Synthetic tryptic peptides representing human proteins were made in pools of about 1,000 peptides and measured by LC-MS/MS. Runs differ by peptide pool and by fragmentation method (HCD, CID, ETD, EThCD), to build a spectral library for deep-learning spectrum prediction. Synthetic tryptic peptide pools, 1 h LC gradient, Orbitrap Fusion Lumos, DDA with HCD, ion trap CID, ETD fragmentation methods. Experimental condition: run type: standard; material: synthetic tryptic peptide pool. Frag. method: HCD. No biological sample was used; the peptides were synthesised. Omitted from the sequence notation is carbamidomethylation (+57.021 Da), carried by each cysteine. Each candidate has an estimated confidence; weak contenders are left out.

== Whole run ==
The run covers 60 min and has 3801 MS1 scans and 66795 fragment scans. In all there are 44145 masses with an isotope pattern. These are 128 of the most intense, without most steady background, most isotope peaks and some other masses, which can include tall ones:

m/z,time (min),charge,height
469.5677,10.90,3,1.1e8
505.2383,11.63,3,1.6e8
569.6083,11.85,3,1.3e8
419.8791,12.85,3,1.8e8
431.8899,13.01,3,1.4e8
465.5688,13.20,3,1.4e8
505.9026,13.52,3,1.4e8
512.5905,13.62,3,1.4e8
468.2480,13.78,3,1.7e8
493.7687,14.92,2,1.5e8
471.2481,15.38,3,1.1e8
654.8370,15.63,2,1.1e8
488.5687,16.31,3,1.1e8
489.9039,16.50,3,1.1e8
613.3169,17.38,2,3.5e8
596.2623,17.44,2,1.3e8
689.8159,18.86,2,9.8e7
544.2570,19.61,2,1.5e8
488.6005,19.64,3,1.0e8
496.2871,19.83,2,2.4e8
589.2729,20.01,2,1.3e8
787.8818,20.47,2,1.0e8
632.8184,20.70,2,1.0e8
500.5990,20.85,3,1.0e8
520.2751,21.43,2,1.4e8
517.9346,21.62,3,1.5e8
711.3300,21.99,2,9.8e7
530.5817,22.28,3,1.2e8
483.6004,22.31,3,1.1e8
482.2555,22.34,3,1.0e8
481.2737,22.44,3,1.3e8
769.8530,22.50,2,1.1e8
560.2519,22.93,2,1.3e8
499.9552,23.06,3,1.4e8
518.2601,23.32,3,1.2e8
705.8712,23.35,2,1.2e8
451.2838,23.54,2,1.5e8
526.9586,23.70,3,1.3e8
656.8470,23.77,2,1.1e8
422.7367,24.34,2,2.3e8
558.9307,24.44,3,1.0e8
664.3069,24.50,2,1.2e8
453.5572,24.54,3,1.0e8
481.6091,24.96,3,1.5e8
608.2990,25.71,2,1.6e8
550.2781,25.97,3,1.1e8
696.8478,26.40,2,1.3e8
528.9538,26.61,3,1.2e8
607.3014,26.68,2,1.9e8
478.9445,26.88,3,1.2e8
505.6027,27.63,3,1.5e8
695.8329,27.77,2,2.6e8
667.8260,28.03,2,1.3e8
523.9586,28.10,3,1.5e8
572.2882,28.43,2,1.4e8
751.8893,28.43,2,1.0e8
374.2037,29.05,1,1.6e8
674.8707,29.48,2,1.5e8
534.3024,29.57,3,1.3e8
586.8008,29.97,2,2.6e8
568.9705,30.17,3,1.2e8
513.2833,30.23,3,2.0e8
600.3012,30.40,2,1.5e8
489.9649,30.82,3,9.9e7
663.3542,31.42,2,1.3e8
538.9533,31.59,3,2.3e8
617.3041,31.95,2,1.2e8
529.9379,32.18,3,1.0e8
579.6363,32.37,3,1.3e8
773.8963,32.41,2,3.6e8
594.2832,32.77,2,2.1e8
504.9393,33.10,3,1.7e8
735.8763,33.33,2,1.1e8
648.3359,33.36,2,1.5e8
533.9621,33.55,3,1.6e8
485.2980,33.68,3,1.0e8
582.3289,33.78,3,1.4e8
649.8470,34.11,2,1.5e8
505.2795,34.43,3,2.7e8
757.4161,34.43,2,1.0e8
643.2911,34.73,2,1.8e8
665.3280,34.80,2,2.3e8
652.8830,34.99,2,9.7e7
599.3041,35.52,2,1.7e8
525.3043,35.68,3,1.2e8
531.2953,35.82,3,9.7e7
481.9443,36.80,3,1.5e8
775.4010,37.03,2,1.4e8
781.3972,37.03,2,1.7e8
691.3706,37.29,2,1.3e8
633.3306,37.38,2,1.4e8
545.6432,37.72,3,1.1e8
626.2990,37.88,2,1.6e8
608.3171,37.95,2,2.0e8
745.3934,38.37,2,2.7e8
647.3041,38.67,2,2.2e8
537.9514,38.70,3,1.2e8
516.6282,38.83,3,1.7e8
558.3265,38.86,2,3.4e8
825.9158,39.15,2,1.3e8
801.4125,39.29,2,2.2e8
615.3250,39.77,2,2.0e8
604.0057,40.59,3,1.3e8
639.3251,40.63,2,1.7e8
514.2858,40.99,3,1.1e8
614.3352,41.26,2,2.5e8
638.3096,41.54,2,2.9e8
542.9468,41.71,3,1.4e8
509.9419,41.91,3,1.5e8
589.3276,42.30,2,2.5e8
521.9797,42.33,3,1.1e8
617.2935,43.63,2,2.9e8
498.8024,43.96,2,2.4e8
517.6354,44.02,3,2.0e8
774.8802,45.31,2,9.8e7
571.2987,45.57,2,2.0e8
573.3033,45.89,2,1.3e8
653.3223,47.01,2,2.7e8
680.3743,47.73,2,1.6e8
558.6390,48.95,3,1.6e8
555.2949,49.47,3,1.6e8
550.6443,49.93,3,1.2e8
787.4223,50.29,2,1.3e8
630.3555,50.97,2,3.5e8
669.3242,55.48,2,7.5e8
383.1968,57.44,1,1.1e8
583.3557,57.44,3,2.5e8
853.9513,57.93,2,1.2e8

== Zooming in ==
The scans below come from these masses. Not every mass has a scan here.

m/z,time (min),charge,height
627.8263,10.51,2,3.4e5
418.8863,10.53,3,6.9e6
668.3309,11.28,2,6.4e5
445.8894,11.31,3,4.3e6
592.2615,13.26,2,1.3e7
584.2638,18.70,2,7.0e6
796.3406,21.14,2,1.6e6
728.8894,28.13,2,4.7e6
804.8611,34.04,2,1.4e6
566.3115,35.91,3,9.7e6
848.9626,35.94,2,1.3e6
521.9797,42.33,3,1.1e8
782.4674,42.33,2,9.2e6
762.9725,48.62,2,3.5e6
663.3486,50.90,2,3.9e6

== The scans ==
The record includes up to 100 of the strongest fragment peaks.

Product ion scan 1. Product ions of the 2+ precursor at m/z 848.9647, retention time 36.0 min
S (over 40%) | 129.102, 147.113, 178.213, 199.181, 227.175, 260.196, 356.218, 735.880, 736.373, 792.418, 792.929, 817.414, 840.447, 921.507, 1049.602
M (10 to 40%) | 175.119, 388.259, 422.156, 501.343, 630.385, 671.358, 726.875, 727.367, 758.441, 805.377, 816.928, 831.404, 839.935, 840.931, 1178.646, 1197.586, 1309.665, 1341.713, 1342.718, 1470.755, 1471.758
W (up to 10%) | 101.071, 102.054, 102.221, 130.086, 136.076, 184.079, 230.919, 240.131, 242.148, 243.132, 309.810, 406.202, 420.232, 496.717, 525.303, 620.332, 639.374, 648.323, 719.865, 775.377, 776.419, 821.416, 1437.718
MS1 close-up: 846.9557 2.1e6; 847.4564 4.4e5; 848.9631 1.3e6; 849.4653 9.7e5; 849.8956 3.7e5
Top candidate: LLEYEKYQELQLK
Match confidence: almost certain
Lower-ranked matches: n/a
Identified fragments:
227.175: b2
199.181: a2
921.507: y7
260.196: y2
735.880: y11 2+
1049.602: y8
129.102: y1-H2O
356.218: b3
736.373: y11 2+ 13C
792.929: y12 2+ 13C
792.418: y12 2+
840.447: p-NH3 2+
147.113: y1
1178.646: y9
501.343: y4
671.358: y10 2+
1342.718: y10 13C
758.441: y6
726.875: y11-H2O 2+
630.385: y5
1341.713: y10
1471.758: y11 13C
1309.665: b10
1470.755: y11
727.367: y11-NH3 2+
388.259: y3
422.156: internal EYE
1437.718: b11
648.323: b5
525.303: y8 2+
620.332: a5
136.076: Imm-Y
243.132: internal LE
406.202: internal LEY
776.419: b6
242.148: internal LQ
101.071: Imm-Q
130.086: y1-NH3
102.054: Imm-E

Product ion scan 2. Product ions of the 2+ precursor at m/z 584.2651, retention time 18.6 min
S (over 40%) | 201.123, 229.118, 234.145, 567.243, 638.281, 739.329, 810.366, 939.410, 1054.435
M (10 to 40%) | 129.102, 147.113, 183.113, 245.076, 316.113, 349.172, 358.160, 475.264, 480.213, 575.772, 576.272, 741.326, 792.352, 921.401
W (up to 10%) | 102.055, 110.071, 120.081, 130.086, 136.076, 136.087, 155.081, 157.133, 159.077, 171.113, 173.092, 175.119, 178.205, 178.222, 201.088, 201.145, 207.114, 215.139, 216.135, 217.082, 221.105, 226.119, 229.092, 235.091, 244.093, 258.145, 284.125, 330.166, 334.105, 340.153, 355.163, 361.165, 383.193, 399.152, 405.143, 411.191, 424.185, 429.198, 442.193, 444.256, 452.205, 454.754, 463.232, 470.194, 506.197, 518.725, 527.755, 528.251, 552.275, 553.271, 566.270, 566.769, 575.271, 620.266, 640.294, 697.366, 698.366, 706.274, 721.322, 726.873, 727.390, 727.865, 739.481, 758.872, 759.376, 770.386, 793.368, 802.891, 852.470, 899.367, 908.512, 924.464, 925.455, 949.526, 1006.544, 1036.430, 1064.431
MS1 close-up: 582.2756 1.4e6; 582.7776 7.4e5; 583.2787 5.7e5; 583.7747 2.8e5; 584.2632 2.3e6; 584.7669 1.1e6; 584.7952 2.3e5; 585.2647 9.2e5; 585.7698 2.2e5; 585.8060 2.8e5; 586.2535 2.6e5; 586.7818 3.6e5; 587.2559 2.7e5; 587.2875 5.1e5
Top candidate: LDEATASMDSK
Match confidence: almost certain
Lower-ranked matches: n/a
Identified fragments:
229.118: b2
739.329: y7
939.410: y9
810.366: y8
201.123: a2
638.281: y6
1054.435: y10
567.243: y5
234.145: y2
358.160: b3
316.113: internal DEA
349.172: y3
129.102: y1-H2O
245.076: internal DE
921.401: y9-H2O
147.113: y1
480.213: y4
792.352: y8-H2O
102.055: Imm-E
429.198: b4
217.082: internal DE-CO
201.088: internal EA
173.092: internal AT
721.322: y7-H2O
1036.430: y10-H2O
284.125: y5 2+
330.166: a3
130.086: y1-NH3
340.153: b3-H2O
216.135: y2-H2O
155.081: internal AT-H2O
793.368: y8-H2O 13C
334.105: internal SMD
620.266: y6-H2O
405.143: internal ASMD
159.077: internal AS
361.165: y7-H2O 2+
411.191: b4-H2O

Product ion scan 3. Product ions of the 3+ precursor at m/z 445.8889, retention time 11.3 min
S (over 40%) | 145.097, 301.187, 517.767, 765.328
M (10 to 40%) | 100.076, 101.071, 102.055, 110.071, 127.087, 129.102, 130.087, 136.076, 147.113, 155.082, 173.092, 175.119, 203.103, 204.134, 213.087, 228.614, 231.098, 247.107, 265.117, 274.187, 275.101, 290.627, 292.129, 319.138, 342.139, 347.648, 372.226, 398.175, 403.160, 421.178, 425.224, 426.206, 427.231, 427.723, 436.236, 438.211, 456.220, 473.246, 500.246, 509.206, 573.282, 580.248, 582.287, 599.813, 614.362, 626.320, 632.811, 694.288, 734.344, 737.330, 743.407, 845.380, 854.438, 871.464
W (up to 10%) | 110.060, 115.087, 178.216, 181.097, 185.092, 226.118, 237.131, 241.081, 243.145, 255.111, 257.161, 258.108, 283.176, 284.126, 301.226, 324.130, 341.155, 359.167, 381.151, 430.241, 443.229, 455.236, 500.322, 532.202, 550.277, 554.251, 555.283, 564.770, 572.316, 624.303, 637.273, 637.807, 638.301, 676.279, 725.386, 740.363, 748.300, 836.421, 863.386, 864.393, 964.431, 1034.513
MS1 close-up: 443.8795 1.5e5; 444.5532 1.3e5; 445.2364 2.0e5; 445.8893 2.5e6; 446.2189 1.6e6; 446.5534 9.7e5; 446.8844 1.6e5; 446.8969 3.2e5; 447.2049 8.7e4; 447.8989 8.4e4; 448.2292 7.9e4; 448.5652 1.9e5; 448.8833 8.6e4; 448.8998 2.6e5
Top candidate: ATEYQENKAPGK
Match confidence: almost certain
Lower-ranked matches: n/a
Identified fragments:
301.187: y3
517.767: y9 2+
145.097: a2
582.287: y10 2+
173.092: b2
743.407: y7
573.282: y10-H2O 2+
136.076: Imm-Y
129.102: y1-H2O
372.226: y4
427.723: y8-NH3 2+
203.103: internal TE-CO
204.134: y2
155.082: b2-H2O
632.811: y11 2+
614.362: y6
436.236: y8 2+
871.464: y8
147.113: y1
231.098: internal TE
427.231: y8-H2O 2+
292.129: internal YQ
500.246: internal QENK
101.071: Imm-Q
421.178: internal EYQ
102.055: Imm-E
403.160: internal EYQ-H2O
854.438: y8-NH3
130.087: y1-NH3
213.087: internal TE-H2O
284.126: b3-H2O
443.229: internal ENKA
500.322: y5
283.176: y3-H2O
725.386: y7-H2O
964.431: b8
624.303: y11-NH3 2+
258.108: internal QE
226.118: internal APG
243.145: internal NK

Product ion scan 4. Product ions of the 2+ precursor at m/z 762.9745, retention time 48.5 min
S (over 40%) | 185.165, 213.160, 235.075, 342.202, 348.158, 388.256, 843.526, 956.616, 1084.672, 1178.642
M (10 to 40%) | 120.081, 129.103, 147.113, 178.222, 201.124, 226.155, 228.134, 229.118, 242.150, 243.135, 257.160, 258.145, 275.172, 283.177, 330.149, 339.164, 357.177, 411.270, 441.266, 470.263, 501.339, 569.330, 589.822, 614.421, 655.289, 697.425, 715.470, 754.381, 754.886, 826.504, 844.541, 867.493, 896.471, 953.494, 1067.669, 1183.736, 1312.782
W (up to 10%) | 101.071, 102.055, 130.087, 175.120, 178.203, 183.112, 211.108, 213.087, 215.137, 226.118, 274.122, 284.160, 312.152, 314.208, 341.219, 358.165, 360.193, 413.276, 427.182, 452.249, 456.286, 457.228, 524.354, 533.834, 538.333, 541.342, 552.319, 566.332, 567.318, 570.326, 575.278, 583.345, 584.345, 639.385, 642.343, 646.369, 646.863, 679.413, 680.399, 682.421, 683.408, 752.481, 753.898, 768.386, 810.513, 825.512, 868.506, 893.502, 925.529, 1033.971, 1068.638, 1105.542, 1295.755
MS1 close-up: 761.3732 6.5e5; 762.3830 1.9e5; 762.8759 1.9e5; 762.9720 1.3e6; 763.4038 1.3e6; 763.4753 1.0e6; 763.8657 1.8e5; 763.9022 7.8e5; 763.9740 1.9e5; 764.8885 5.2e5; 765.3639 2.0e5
Top candidate: VLEVQIQTLIIQK
Match confidence: almost certain
Lower-ranked matches: n/a
Identified fragments:
342.202: b3
213.160: b2
185.165: a2
956.616: y8
1084.672: y9
843.526: y7
388.256: y3
715.470: y6
1183.736: y10
501.339: y4
275.172: y2
129.103: y1-H2O
1312.782: y11
258.145: y2-NH3
844.541: y7 13C
243.135: internal LE
339.164: internal EVQ-H2O
201.124: internal EV-CO
147.113: y1
569.330: b5
441.266: b4
357.177: internal EVQ
826.504: y7-NH3
614.421: y5
228.134: internal VQ
470.263: internal LEVQ
242.150: internal QI
229.118: internal EV
257.160: y2-H2O
825.512: y7-H2O
682.421: b6
211.108: internal EV-H2O
456.286: internal IQTL
101.071: Imm-Q
215.137: internal TL
341.219: internal VQI
413.276: a4
130.087: y1-NH3
314.208: a3
1295.755: y11-NH3
102.055: Imm-E
570.326: b5 13C
533.834: y9-H2O 2+
893.502: b8-H2O
541.342: a5

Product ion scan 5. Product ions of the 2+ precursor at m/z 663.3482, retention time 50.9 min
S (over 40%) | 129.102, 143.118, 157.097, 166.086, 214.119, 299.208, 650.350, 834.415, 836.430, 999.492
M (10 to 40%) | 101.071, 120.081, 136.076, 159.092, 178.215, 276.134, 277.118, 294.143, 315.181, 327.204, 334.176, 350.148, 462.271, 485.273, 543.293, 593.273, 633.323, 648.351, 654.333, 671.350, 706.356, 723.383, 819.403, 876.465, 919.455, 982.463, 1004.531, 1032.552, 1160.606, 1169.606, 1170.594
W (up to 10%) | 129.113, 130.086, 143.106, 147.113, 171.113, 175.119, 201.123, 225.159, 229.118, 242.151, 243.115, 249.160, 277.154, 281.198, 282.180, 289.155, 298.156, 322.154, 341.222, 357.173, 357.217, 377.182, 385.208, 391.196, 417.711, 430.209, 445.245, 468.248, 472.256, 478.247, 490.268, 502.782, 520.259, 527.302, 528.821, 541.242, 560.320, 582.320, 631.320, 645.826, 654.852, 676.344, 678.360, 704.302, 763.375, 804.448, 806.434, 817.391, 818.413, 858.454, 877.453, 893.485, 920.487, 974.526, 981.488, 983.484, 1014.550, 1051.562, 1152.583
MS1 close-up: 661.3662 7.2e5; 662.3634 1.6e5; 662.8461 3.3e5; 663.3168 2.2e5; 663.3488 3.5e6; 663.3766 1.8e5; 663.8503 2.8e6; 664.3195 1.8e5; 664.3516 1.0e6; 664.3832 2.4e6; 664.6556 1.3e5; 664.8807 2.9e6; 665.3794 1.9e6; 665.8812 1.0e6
Top candidate: GVGIYWKDLQF
Match confidence: almost certain
Lower-ranked matches: n/a
Identified fragments:
129.102: a2
999.492: y7
299.208: a4
214.119: b3
143.118: internal GI-CO
836.430: y6
166.086: y1
650.350: y5
157.097: b2
120.081: Imm-F
1032.552: b9
136.076: Imm-Y
327.204: b4
277.118: y2-NH3
350.148: internal YW
462.271: a5
1169.606: y9
593.273: internal YWKD
276.134: y2-H2O
982.463: y7-NH3
485.273: internal KDLQ
101.071: Imm-Q
294.143: y2
159.092: Imm-W
633.323: y5-NH3
819.403: y6-NH3
648.351: a6
1170.594: y9 13C
1160.606: b10
543.293: internal WKDL
334.176: internal GIY
315.181: internal WK
249.160: internal IY-CO
171.113: internal GI
322.154: internal YW-CO
676.344: b6
520.259: internal GIYW
277.154: internal IY
490.268: b5
478.247: internal YWK
201.123: internal DL-CO
242.151: internal LQ
357.217: internal KDL
981.488: y7-H2O
818.413: y6-H2O
357.173: internal DLQ
1152.583: y9-NH3
430.209: internal WKD
1014.550: b9-H2O
804.448: b7
229.118: internal DL
472.256: b5-H2O

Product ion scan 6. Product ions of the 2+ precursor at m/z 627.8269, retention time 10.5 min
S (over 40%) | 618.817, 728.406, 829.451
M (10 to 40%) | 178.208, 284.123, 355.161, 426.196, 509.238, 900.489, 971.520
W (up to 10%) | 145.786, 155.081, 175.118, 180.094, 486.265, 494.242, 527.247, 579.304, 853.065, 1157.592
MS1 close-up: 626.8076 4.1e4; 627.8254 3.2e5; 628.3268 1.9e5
Top candidate: PGEAATPQAKER
Match confidence: almost certain
Lower-ranked matches: n/a
Identified fragments:
728.406: y6
829.451: y7
618.817: p-H2O 2+
355.161: b4
284.123: b3
900.489: y8
971.520: y9
509.238: b6-H2O
426.196: b5
155.081: b2
527.247: b6
579.304: y11 2+
1157.592: y11
486.265: y9 2+
175.118: y1

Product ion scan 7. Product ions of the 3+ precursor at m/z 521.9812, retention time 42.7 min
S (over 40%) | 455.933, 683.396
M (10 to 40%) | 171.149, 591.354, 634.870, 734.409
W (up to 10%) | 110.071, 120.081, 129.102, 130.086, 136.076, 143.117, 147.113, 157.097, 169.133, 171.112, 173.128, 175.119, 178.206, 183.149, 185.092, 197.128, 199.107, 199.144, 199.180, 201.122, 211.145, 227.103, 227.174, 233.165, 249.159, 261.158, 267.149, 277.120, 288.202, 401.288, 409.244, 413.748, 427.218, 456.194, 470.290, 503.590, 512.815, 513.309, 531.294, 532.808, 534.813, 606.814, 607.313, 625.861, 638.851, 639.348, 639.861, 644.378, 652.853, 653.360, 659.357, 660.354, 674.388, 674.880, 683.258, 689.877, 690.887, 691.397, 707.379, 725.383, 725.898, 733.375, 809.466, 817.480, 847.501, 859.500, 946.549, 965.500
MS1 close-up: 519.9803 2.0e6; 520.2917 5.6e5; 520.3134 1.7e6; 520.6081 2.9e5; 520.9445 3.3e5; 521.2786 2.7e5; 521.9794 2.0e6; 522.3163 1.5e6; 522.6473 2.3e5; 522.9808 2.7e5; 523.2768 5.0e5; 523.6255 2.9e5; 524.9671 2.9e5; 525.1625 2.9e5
Top candidate: VVPSLELGPRDLIR
Match confidence: almost certain
Lower-ranked matches: n/a
Identified fragments:
683.396: y12 2+
455.933: y12 3+
634.870: y11 2+
171.149: a2
591.354: y10 2+
199.144: b2
175.119: y1
470.290: y8 2+
199.180: internal LI-CO
401.288: y3
534.813: y9 2+
674.880: y12-NH3 2+
185.092: internal PS
157.097: internal PS-CO
227.174: internal LI
169.133: internal VP-CO
201.122: internal SL
197.128: internal VP
173.128: internal SL-CO
674.388: y12-H2O 2+
625.861: y11-H2O 2+
427.218: internal PSLE
288.202: y2
413.748: y7 2+
171.112: internal LG
809.466: y7-NH3
143.117: internal LG-CO

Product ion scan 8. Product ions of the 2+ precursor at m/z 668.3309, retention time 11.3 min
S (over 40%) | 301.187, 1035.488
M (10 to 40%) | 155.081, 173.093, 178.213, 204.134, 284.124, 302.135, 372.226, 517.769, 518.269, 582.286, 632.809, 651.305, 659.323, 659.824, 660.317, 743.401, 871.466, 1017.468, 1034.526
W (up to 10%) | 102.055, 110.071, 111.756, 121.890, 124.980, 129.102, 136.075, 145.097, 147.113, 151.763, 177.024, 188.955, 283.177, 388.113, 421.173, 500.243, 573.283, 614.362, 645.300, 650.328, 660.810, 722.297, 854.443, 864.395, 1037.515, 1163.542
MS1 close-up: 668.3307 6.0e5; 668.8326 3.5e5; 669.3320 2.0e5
The same neutral mass as scan 3, in a different charge state and at about the same time. The peaks in common include scan 3's y3, y4, y6, y7, y8, y9 2+, y10 2+ and y11 2+.
Top candidate: ATEYQENKAPGK
Match confidence: almost certain
Lower-ranked matches: n/a
Identified fragments:
301.187: y3
1035.488: b9
284.124: b3-H2O
660.317: p-NH3 2+ 13C
1034.526: y9
659.824: p-NH3 2+
743.401: y7
173.093: b2
155.081: b2-H2O
372.226: y4
632.809: y11 2+
302.135: b3
659.323: p-H2O 2+
518.269: y9 2+ 13C
871.466: y8
582.286: y10 2+
517.769: y9 2+
204.134: y2
1017.468: b9-H2O
129.102: y1-H2O
147.113: y1
145.097: a2
660.810: p-NH3 2+ 13C2
573.283: y10-H2O 2+
614.362: y6
102.055: Imm-E
500.243: internal QENK
722.297: b6
854.443: y8-NH3
421.173: internal EYQ
283.177: y3-H2O
136.075: Imm-Y

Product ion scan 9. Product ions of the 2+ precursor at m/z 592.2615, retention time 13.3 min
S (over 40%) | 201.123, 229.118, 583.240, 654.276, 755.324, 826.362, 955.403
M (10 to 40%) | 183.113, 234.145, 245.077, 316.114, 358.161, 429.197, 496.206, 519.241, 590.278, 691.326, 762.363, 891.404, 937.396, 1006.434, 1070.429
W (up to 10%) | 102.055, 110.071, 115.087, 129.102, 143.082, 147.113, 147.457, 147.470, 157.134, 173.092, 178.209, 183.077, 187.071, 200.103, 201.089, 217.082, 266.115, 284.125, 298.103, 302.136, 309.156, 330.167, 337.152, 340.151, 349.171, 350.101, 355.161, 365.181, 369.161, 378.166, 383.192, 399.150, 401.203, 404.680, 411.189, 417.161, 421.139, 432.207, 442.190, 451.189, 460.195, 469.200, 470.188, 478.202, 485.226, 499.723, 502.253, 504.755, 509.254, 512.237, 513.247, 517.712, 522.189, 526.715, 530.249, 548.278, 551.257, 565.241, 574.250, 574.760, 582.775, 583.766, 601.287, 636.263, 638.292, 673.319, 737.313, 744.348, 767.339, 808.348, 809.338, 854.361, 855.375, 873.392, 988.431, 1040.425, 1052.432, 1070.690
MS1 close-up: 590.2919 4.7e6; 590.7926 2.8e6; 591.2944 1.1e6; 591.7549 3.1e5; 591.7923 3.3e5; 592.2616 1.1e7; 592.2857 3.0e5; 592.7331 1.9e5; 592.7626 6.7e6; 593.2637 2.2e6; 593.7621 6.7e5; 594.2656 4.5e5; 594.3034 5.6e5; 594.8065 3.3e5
Relative to scan 2, the neutral mass is about 15.99 Da heavier. Shared peaks include that scan's b2, b3, b4, y1, y2 and y3. Moved by the same mass: scan 2's y4 to 496.206, y5 to 583.240, y6 to 654.276, y7 to 755.324, y8 to 826.362.
Top candidate: LDEATASM[Oxidation]DSK
Match confidence: almost certain
Lower-ranked matches: n/a
Identified fragments:
229.118: b2
755.324: y7
826.362: y8
583.240: y5
654.276: y6
955.403: y9
201.123: a2
1070.429: y10
358.161: b3
691.326: y7-CH4SO
245.077: internal DE
316.114: internal DEA
891.404: y9-CH4SO
762.363: y8-CH4SO
234.145: y2
429.197: b4
590.278: y6-CH4SO
1006.434: y10-CH4SO
937.396: y9-H2O
519.241: y5-CH4SO
496.206: y4
201.089: internal EA
808.348: y8-H2O
349.171: y3
737.313: y7-H2O
284.125: internal EAT-H2O
330.167: a3
526.715: y10-H2O 2+
469.200: y9-H2O 2+
173.092: internal AT
512.237: b5-H2O
102.055: Imm-E
217.082: internal DE-CO
147.113: y1
129.102: y1-H2O
411.189: b4-H2O
513.247: b5-H2O 13C
340.151: b3-H2O
417.161: internal DEAT
378.166: y7 2+
636.263: y6-H2O
183.077: internal EA-H2O
478.202: y9 2+
401.203: a4
404.680: y8-H2O 2+
369.161: y7-H2O 2+
809.338: y8-NH3
432.207: y4-CH4SO
350.101: internal SM[Oxidation]D
298.103: internal DEA-H2O
601.287: b6
530.249: b5
421.139: internal ASM[Oxidation]D
302.136: internal EAT
502.253: a5

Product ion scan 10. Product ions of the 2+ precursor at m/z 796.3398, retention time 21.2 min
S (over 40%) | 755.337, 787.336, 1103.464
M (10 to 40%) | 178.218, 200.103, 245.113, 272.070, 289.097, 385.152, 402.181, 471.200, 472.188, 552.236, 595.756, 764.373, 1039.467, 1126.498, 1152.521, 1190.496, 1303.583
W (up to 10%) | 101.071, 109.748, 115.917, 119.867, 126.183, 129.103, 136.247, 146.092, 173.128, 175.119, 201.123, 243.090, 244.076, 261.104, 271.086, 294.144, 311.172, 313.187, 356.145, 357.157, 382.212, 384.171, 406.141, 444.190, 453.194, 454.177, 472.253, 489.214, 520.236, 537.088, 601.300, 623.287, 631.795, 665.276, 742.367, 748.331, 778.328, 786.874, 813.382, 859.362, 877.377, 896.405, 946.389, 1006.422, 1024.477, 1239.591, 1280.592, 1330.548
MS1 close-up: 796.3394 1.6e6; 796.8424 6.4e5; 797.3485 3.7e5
Top candidate: QCLSPEEM[Oxidation]ERAPE
Match confidence: almost certain
Lower-ranked matches: n/a
Identified fragments:
787.336: p-H2O 2+
1103.464: y9
1190.496: y10
552.236: y9 2+
1039.467: y9-CH4SO
289.097: b2
272.070: b2-NH3
472.188: b4-NH3
245.113: y2
471.200: b4-H2O
1303.583: y11
402.181: b3
385.152: b3-NH3
1126.498: y10-CH4SO
595.756: y10 2+
489.214: b4
748.331: y6
877.377: y7
384.171: b3-H2O
472.253: y4
201.123: internal LS
859.362: y7-H2O
1239.591: y11-CH4SO
601.300: y5
1330.548: b11-NH3
271.086: b2-H2O
1006.422: y8
813.382: y7-CH4SO
101.071: a1
665.276: b11-H2O 2+
173.128: internal LS-CO
520.236: y9-CH4SO 2+
261.104: a2
356.145: internal PEE

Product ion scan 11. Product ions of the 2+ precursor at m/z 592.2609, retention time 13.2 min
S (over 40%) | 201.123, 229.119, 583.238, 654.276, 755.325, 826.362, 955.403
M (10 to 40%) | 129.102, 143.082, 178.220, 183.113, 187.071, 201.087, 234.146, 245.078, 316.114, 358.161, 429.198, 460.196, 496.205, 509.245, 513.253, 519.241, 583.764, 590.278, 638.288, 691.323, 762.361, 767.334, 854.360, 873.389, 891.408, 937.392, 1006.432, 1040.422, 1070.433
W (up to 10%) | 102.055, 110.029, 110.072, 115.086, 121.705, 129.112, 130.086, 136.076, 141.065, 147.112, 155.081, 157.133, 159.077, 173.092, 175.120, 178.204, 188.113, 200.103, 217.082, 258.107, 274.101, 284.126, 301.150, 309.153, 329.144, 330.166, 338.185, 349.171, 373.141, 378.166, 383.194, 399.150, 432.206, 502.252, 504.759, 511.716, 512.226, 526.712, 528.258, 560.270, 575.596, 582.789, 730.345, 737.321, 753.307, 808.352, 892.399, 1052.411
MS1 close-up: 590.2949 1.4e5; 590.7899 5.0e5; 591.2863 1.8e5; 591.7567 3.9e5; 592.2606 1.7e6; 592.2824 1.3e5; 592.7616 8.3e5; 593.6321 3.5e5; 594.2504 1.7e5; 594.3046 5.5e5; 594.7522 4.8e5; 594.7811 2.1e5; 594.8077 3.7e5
Same precursor as scan 9 and at about the same time. Recurring here: scan 9's y4, y5, y6, y7, y7 2+, y8, y9 and y10.
Top candidate: LDEATASM[Oxidation]DSK
Match confidence: almost certain
Lower-ranked matches: n/a
Identified fragments:
755.325: y7
229.119: b2
654.276: y6
583.238: y5
826.362: y8
955.403: y9
201.123: a2
1070.433: y10
358.161: b3
691.323: y7-CH4SO
316.114: internal DEA
245.078: internal DE
762.361: y8-CH4SO
891.408: y9-CH4SO
234.146: y2
129.102: y1-H2O
429.198: b4
1006.432: y10-CH4SO
590.278: y6-CH4SO
937.392: y9-H2O
519.241: y5-CH4SO
201.087: internal EA
496.205: y4
808.352: y8-H2O
349.171: y3
217.082: internal DE-CO
102.055: Imm-E
173.092: internal AT
378.166: y7 2+
892.399: y9-CH4SO 13C
1052.411: y10-H2O
737.321: y7-H2O
526.712: y10-H2O 2+
330.166: a3
155.081: internal AT-H2O
147.112: y1
560.270: p-CH4SO 2+
159.077: internal AS
432.206: y4-CH4SO
141.065: internal AS-H2O
130.086: y1-NH3

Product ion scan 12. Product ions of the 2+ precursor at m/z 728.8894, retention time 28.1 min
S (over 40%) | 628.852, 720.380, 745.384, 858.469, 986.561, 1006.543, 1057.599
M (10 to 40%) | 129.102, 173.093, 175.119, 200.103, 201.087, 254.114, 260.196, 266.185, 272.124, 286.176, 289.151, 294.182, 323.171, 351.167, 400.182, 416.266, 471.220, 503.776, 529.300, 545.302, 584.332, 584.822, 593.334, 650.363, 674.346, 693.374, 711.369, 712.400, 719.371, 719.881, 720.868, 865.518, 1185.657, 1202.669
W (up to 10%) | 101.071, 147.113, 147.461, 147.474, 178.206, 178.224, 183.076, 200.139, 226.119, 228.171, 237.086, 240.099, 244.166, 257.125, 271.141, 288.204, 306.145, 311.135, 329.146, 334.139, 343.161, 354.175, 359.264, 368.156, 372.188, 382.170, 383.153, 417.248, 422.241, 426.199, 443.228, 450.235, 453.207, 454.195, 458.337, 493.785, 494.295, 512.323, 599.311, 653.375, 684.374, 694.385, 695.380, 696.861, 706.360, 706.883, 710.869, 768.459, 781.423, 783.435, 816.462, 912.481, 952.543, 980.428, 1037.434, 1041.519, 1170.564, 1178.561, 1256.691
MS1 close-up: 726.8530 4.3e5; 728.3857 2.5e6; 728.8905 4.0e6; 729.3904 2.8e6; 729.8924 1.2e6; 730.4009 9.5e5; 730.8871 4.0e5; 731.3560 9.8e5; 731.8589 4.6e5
Top candidate: AEAQAKLAEEQLR
Match confidence: almost certain
Lower-ranked matches: n/a
Identified fragments:
858.469: y7
745.384: y6
628.852: y11 2+
986.561: y8
1057.599: y9
720.380: p-NH3 2+
201.087: b2
719.881: p-H2O 2+
674.346: y5
712.400: b7
471.220: b5
254.114: b3-H2O
400.182: b4
175.119: y1
272.124: b3
584.822: y10-NH3 2+
593.334: y10 2+
545.302: y4
200.103: internal AQ
173.093: a2
584.332: y10-H2O 2+
1185.657: y10
416.266: y3
693.374: y12 2+
529.300: y9 2+
271.141: internal AQA
101.071: Imm-Q
493.785: y8 2+
1256.691: y11
454.195: b5-NH3
443.228: a5
684.374: y12-H2O 2+
329.146: internal EAQ
200.139: internal AK
783.435: b8
183.076: b2-H2O
311.135: internal EAQ-H2O
372.188: a4
694.385: b7-H2O
599.311: b6
382.170: b4-H2O
912.481: b9
288.204: y2
494.295: y8 2+ 13C
695.380: b7-NH3
453.207: b5-H2O
383.153: b4-NH3
1041.519: b10

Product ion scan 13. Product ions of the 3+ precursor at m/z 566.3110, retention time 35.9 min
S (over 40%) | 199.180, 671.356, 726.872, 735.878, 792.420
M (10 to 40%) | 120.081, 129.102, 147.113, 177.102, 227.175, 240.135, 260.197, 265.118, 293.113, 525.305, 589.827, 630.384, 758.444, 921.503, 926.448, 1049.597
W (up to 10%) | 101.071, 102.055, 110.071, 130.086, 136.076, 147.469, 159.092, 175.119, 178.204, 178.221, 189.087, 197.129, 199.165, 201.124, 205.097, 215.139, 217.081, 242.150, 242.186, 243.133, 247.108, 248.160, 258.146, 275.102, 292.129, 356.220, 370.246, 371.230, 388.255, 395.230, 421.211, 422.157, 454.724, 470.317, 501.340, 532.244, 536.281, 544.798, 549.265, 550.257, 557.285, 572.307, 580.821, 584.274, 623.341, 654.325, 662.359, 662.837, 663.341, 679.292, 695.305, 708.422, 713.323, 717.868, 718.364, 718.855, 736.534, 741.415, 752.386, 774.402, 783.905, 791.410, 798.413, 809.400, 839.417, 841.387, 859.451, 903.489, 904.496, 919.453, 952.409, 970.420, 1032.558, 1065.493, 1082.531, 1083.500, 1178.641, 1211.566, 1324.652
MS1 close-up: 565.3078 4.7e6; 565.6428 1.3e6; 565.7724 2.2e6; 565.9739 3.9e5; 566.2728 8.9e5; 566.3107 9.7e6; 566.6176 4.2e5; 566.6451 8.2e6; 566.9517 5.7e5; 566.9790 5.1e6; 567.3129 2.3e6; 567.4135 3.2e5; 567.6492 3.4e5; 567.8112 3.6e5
Same neutral mass as scan 1, at another charge and at about the same time. Shared peaks include that scan's y6, y7, y8, y8 2+, y9, y10 2+, y11 2+ and y12 2+.
Top candidate: LLEYEKYQELQLK
Match confidence: almost certain
Lower-ranked matches: n/a
Identified fragments:
735.878: y11 2+
199.180: a2
726.872: y11-H2O 2+
671.356: y10 2+
792.420: y12 2+
227.175: b2
921.503: y7
129.102: y1-H2O
147.113: y1
525.305: y8 2+
260.197: y2
758.444: y6
589.827: y9 2+
265.118: internal EY-CO
630.384: y5
1049.597: y8
240.135: internal EK-H2O
293.113: internal EY
136.076: Imm-Y
501.340: y4
243.133: internal LE
580.821: y9-H2O 2+
215.139: internal LE-CO
388.255: y3
130.086: y1-NH3
1178.641: y9
275.102: internal EY-H2O
356.220: b3
101.071: Imm-Q
292.129: internal YQ
741.415: y6-NH3
102.055: Imm-E
422.157: internal EYE
371.230: y3-NH3
370.246: y3-H2O
242.150: internal LQ
421.211: internal YEK
258.146: internal EK
242.186: y2-H2O
550.257: internal EYEK
662.837: y10-NH3 2+
584.274: internal YEKY
903.489: y7-H2O
783.905: y12-NH3 2+
549.265: internal EKYQ

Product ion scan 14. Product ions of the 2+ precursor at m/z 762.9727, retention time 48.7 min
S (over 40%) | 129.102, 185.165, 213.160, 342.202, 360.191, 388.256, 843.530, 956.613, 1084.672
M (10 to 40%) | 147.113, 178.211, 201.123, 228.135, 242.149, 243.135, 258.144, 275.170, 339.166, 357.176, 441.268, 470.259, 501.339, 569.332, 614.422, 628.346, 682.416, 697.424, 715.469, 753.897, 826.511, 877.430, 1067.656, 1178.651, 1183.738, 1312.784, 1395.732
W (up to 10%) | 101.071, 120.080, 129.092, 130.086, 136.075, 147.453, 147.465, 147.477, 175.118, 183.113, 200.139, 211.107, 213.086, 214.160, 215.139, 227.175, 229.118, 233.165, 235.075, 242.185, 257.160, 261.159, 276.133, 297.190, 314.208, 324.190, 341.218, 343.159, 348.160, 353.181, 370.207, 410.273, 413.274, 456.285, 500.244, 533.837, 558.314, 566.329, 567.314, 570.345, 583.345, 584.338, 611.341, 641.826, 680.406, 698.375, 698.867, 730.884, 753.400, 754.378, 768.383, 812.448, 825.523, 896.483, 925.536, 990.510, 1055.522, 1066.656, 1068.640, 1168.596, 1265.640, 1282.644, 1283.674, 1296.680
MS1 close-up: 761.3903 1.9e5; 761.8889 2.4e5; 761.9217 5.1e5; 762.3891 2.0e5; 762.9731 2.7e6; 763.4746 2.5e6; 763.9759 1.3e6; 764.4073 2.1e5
Same precursor as scan 4 and at about the same time. Shared peaks include that scan's y4, y5, y6, y7, y8, y9, y10 and y11.
Top candidate: VLEVQIQTLIIQK
Match confidence: almost certain
Lower-ranked matches: n/a
Identified fragments:
342.202: b3
213.160: b2
129.102: y1-H2O
185.165: a2
1084.672: y9
956.613: y8
843.530: y7
388.256: y3
1183.738: y10
1312.784: y11
501.339: y4
715.469: y6
275.170: y2
228.135: internal VQ
441.268: b4
258.144: y2-NH3
826.511: y7-NH3
569.332: b5
147.113: y1
243.135: internal LE
1067.656: y9-NH3
470.259: internal LEVQ
614.422: y5
339.166: internal EVQ-H2O
242.149: internal QI
357.176: internal EVQ
682.416: b6
201.123: internal EV-CO
257.160: y2-H2O
413.274: a4
229.118: internal EV
214.160: b2 13C
825.523: y7-H2O
341.218: internal VQI
533.837: y9-H2O 2+
101.071: Imm-Q
314.208: a3
227.175: internal LI
200.139: internal VQ-CO
215.139: internal TL
324.190: b3-H2O
456.285: internal IQTL
211.107: internal EV-H2O
570.345: b5 13C
1066.656: y9-H2O
130.086: y1-NH3
370.207: internal QIQ

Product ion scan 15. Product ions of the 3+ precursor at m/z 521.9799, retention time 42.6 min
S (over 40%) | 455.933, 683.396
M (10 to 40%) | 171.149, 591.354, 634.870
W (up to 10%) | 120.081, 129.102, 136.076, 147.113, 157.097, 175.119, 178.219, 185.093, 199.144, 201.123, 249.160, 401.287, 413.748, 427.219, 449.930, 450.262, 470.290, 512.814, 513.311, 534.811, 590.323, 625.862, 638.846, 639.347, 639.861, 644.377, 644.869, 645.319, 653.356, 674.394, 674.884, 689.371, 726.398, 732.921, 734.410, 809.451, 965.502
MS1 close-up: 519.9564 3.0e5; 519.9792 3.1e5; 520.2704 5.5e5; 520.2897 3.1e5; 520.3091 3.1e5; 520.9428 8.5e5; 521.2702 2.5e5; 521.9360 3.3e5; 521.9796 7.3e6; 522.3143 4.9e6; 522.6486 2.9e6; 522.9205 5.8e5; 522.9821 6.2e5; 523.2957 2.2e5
The same precursor as scan 7 and at about the same time. Shared peaks include scan 7's y3, y7 2+, y8 2+, y9 2+, y10 2+, y11 2+, y12 2+ and y12 3+.
Top candidate: VVPSLELGPRDLIR
Match confidence: almost certain
Lower-ranked matches: n/a
Identified fragments:
683.396: y12 2+
455.933: y12 3+
634.870: y11 2+
171.149: a2
591.354: y10 2+
199.144: b2
470.290: y8 2+
175.119: y1
401.287: y3
534.811: y9 2+
674.884: y12-NH3 2+
185.093: internal PS
674.394: y12-H2O 2+
157.097: internal PS-CO
625.862: y11-H2O 2+
427.219: internal PSLE
201.123: internal SL
413.748: y7 2+

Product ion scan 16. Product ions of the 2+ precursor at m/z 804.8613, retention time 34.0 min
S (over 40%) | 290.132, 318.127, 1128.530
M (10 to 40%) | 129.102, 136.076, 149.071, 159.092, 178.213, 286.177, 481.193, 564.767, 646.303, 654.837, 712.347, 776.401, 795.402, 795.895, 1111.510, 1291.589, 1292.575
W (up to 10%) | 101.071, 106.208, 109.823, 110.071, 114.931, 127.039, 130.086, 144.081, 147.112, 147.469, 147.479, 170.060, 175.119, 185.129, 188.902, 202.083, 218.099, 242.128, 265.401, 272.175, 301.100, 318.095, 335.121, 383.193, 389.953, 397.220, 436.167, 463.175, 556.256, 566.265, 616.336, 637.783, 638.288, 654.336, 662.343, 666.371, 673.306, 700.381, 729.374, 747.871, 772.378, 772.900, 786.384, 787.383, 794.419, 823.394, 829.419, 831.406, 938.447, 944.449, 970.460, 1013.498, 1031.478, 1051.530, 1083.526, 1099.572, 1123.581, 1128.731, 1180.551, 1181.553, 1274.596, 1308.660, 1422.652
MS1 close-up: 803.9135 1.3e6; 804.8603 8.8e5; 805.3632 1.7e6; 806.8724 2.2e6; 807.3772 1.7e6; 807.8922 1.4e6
Top candidate: WMYPSDRPLQSND
Match confidence: almost certain
Lower-ranked matches: n/a
Identified fragments:
1128.530: y10
318.127: b2
290.132: a2
1291.589: y11
1292.575: y11 13C
646.303: y11 2+
159.092: Imm-W
136.076: Imm-Y
564.767: y10 2+
1111.510: y10-NH3
481.193: b3
1274.596: b10
556.256: y10-NH3 2+
829.419: y7
1031.478: y9
1422.652: y12
318.095: y3-NH3
335.121: y3
463.175: y4
944.449: y8
673.306: y6
202.083: internal SN
101.071: Imm-Q

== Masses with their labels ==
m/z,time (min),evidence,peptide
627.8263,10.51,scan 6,PGEAATPQAKER
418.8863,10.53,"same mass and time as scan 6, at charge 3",PGEAATPQAKER
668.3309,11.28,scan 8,ATEYQENKAPGK
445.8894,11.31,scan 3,ATEYQENKAPGK
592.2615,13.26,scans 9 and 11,LDEATASM[Oxidation]DSK
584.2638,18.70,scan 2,LDEATASMDSK
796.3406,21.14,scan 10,QCLSPEEM[Oxidation]ERAPE
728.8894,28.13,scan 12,AEAQAKLAEEQLR
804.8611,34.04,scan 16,WMYPSDRPLQSND
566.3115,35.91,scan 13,LLEYEKYQELQLK
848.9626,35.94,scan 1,LLEYEKYQELQLK
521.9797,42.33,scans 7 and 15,VVPSLELGPRDLIR
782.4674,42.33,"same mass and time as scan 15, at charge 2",VVPSLELGPRDLIR
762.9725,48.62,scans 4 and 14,VLEVQIQTLIIQK
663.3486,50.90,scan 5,GVGIYWKDLQF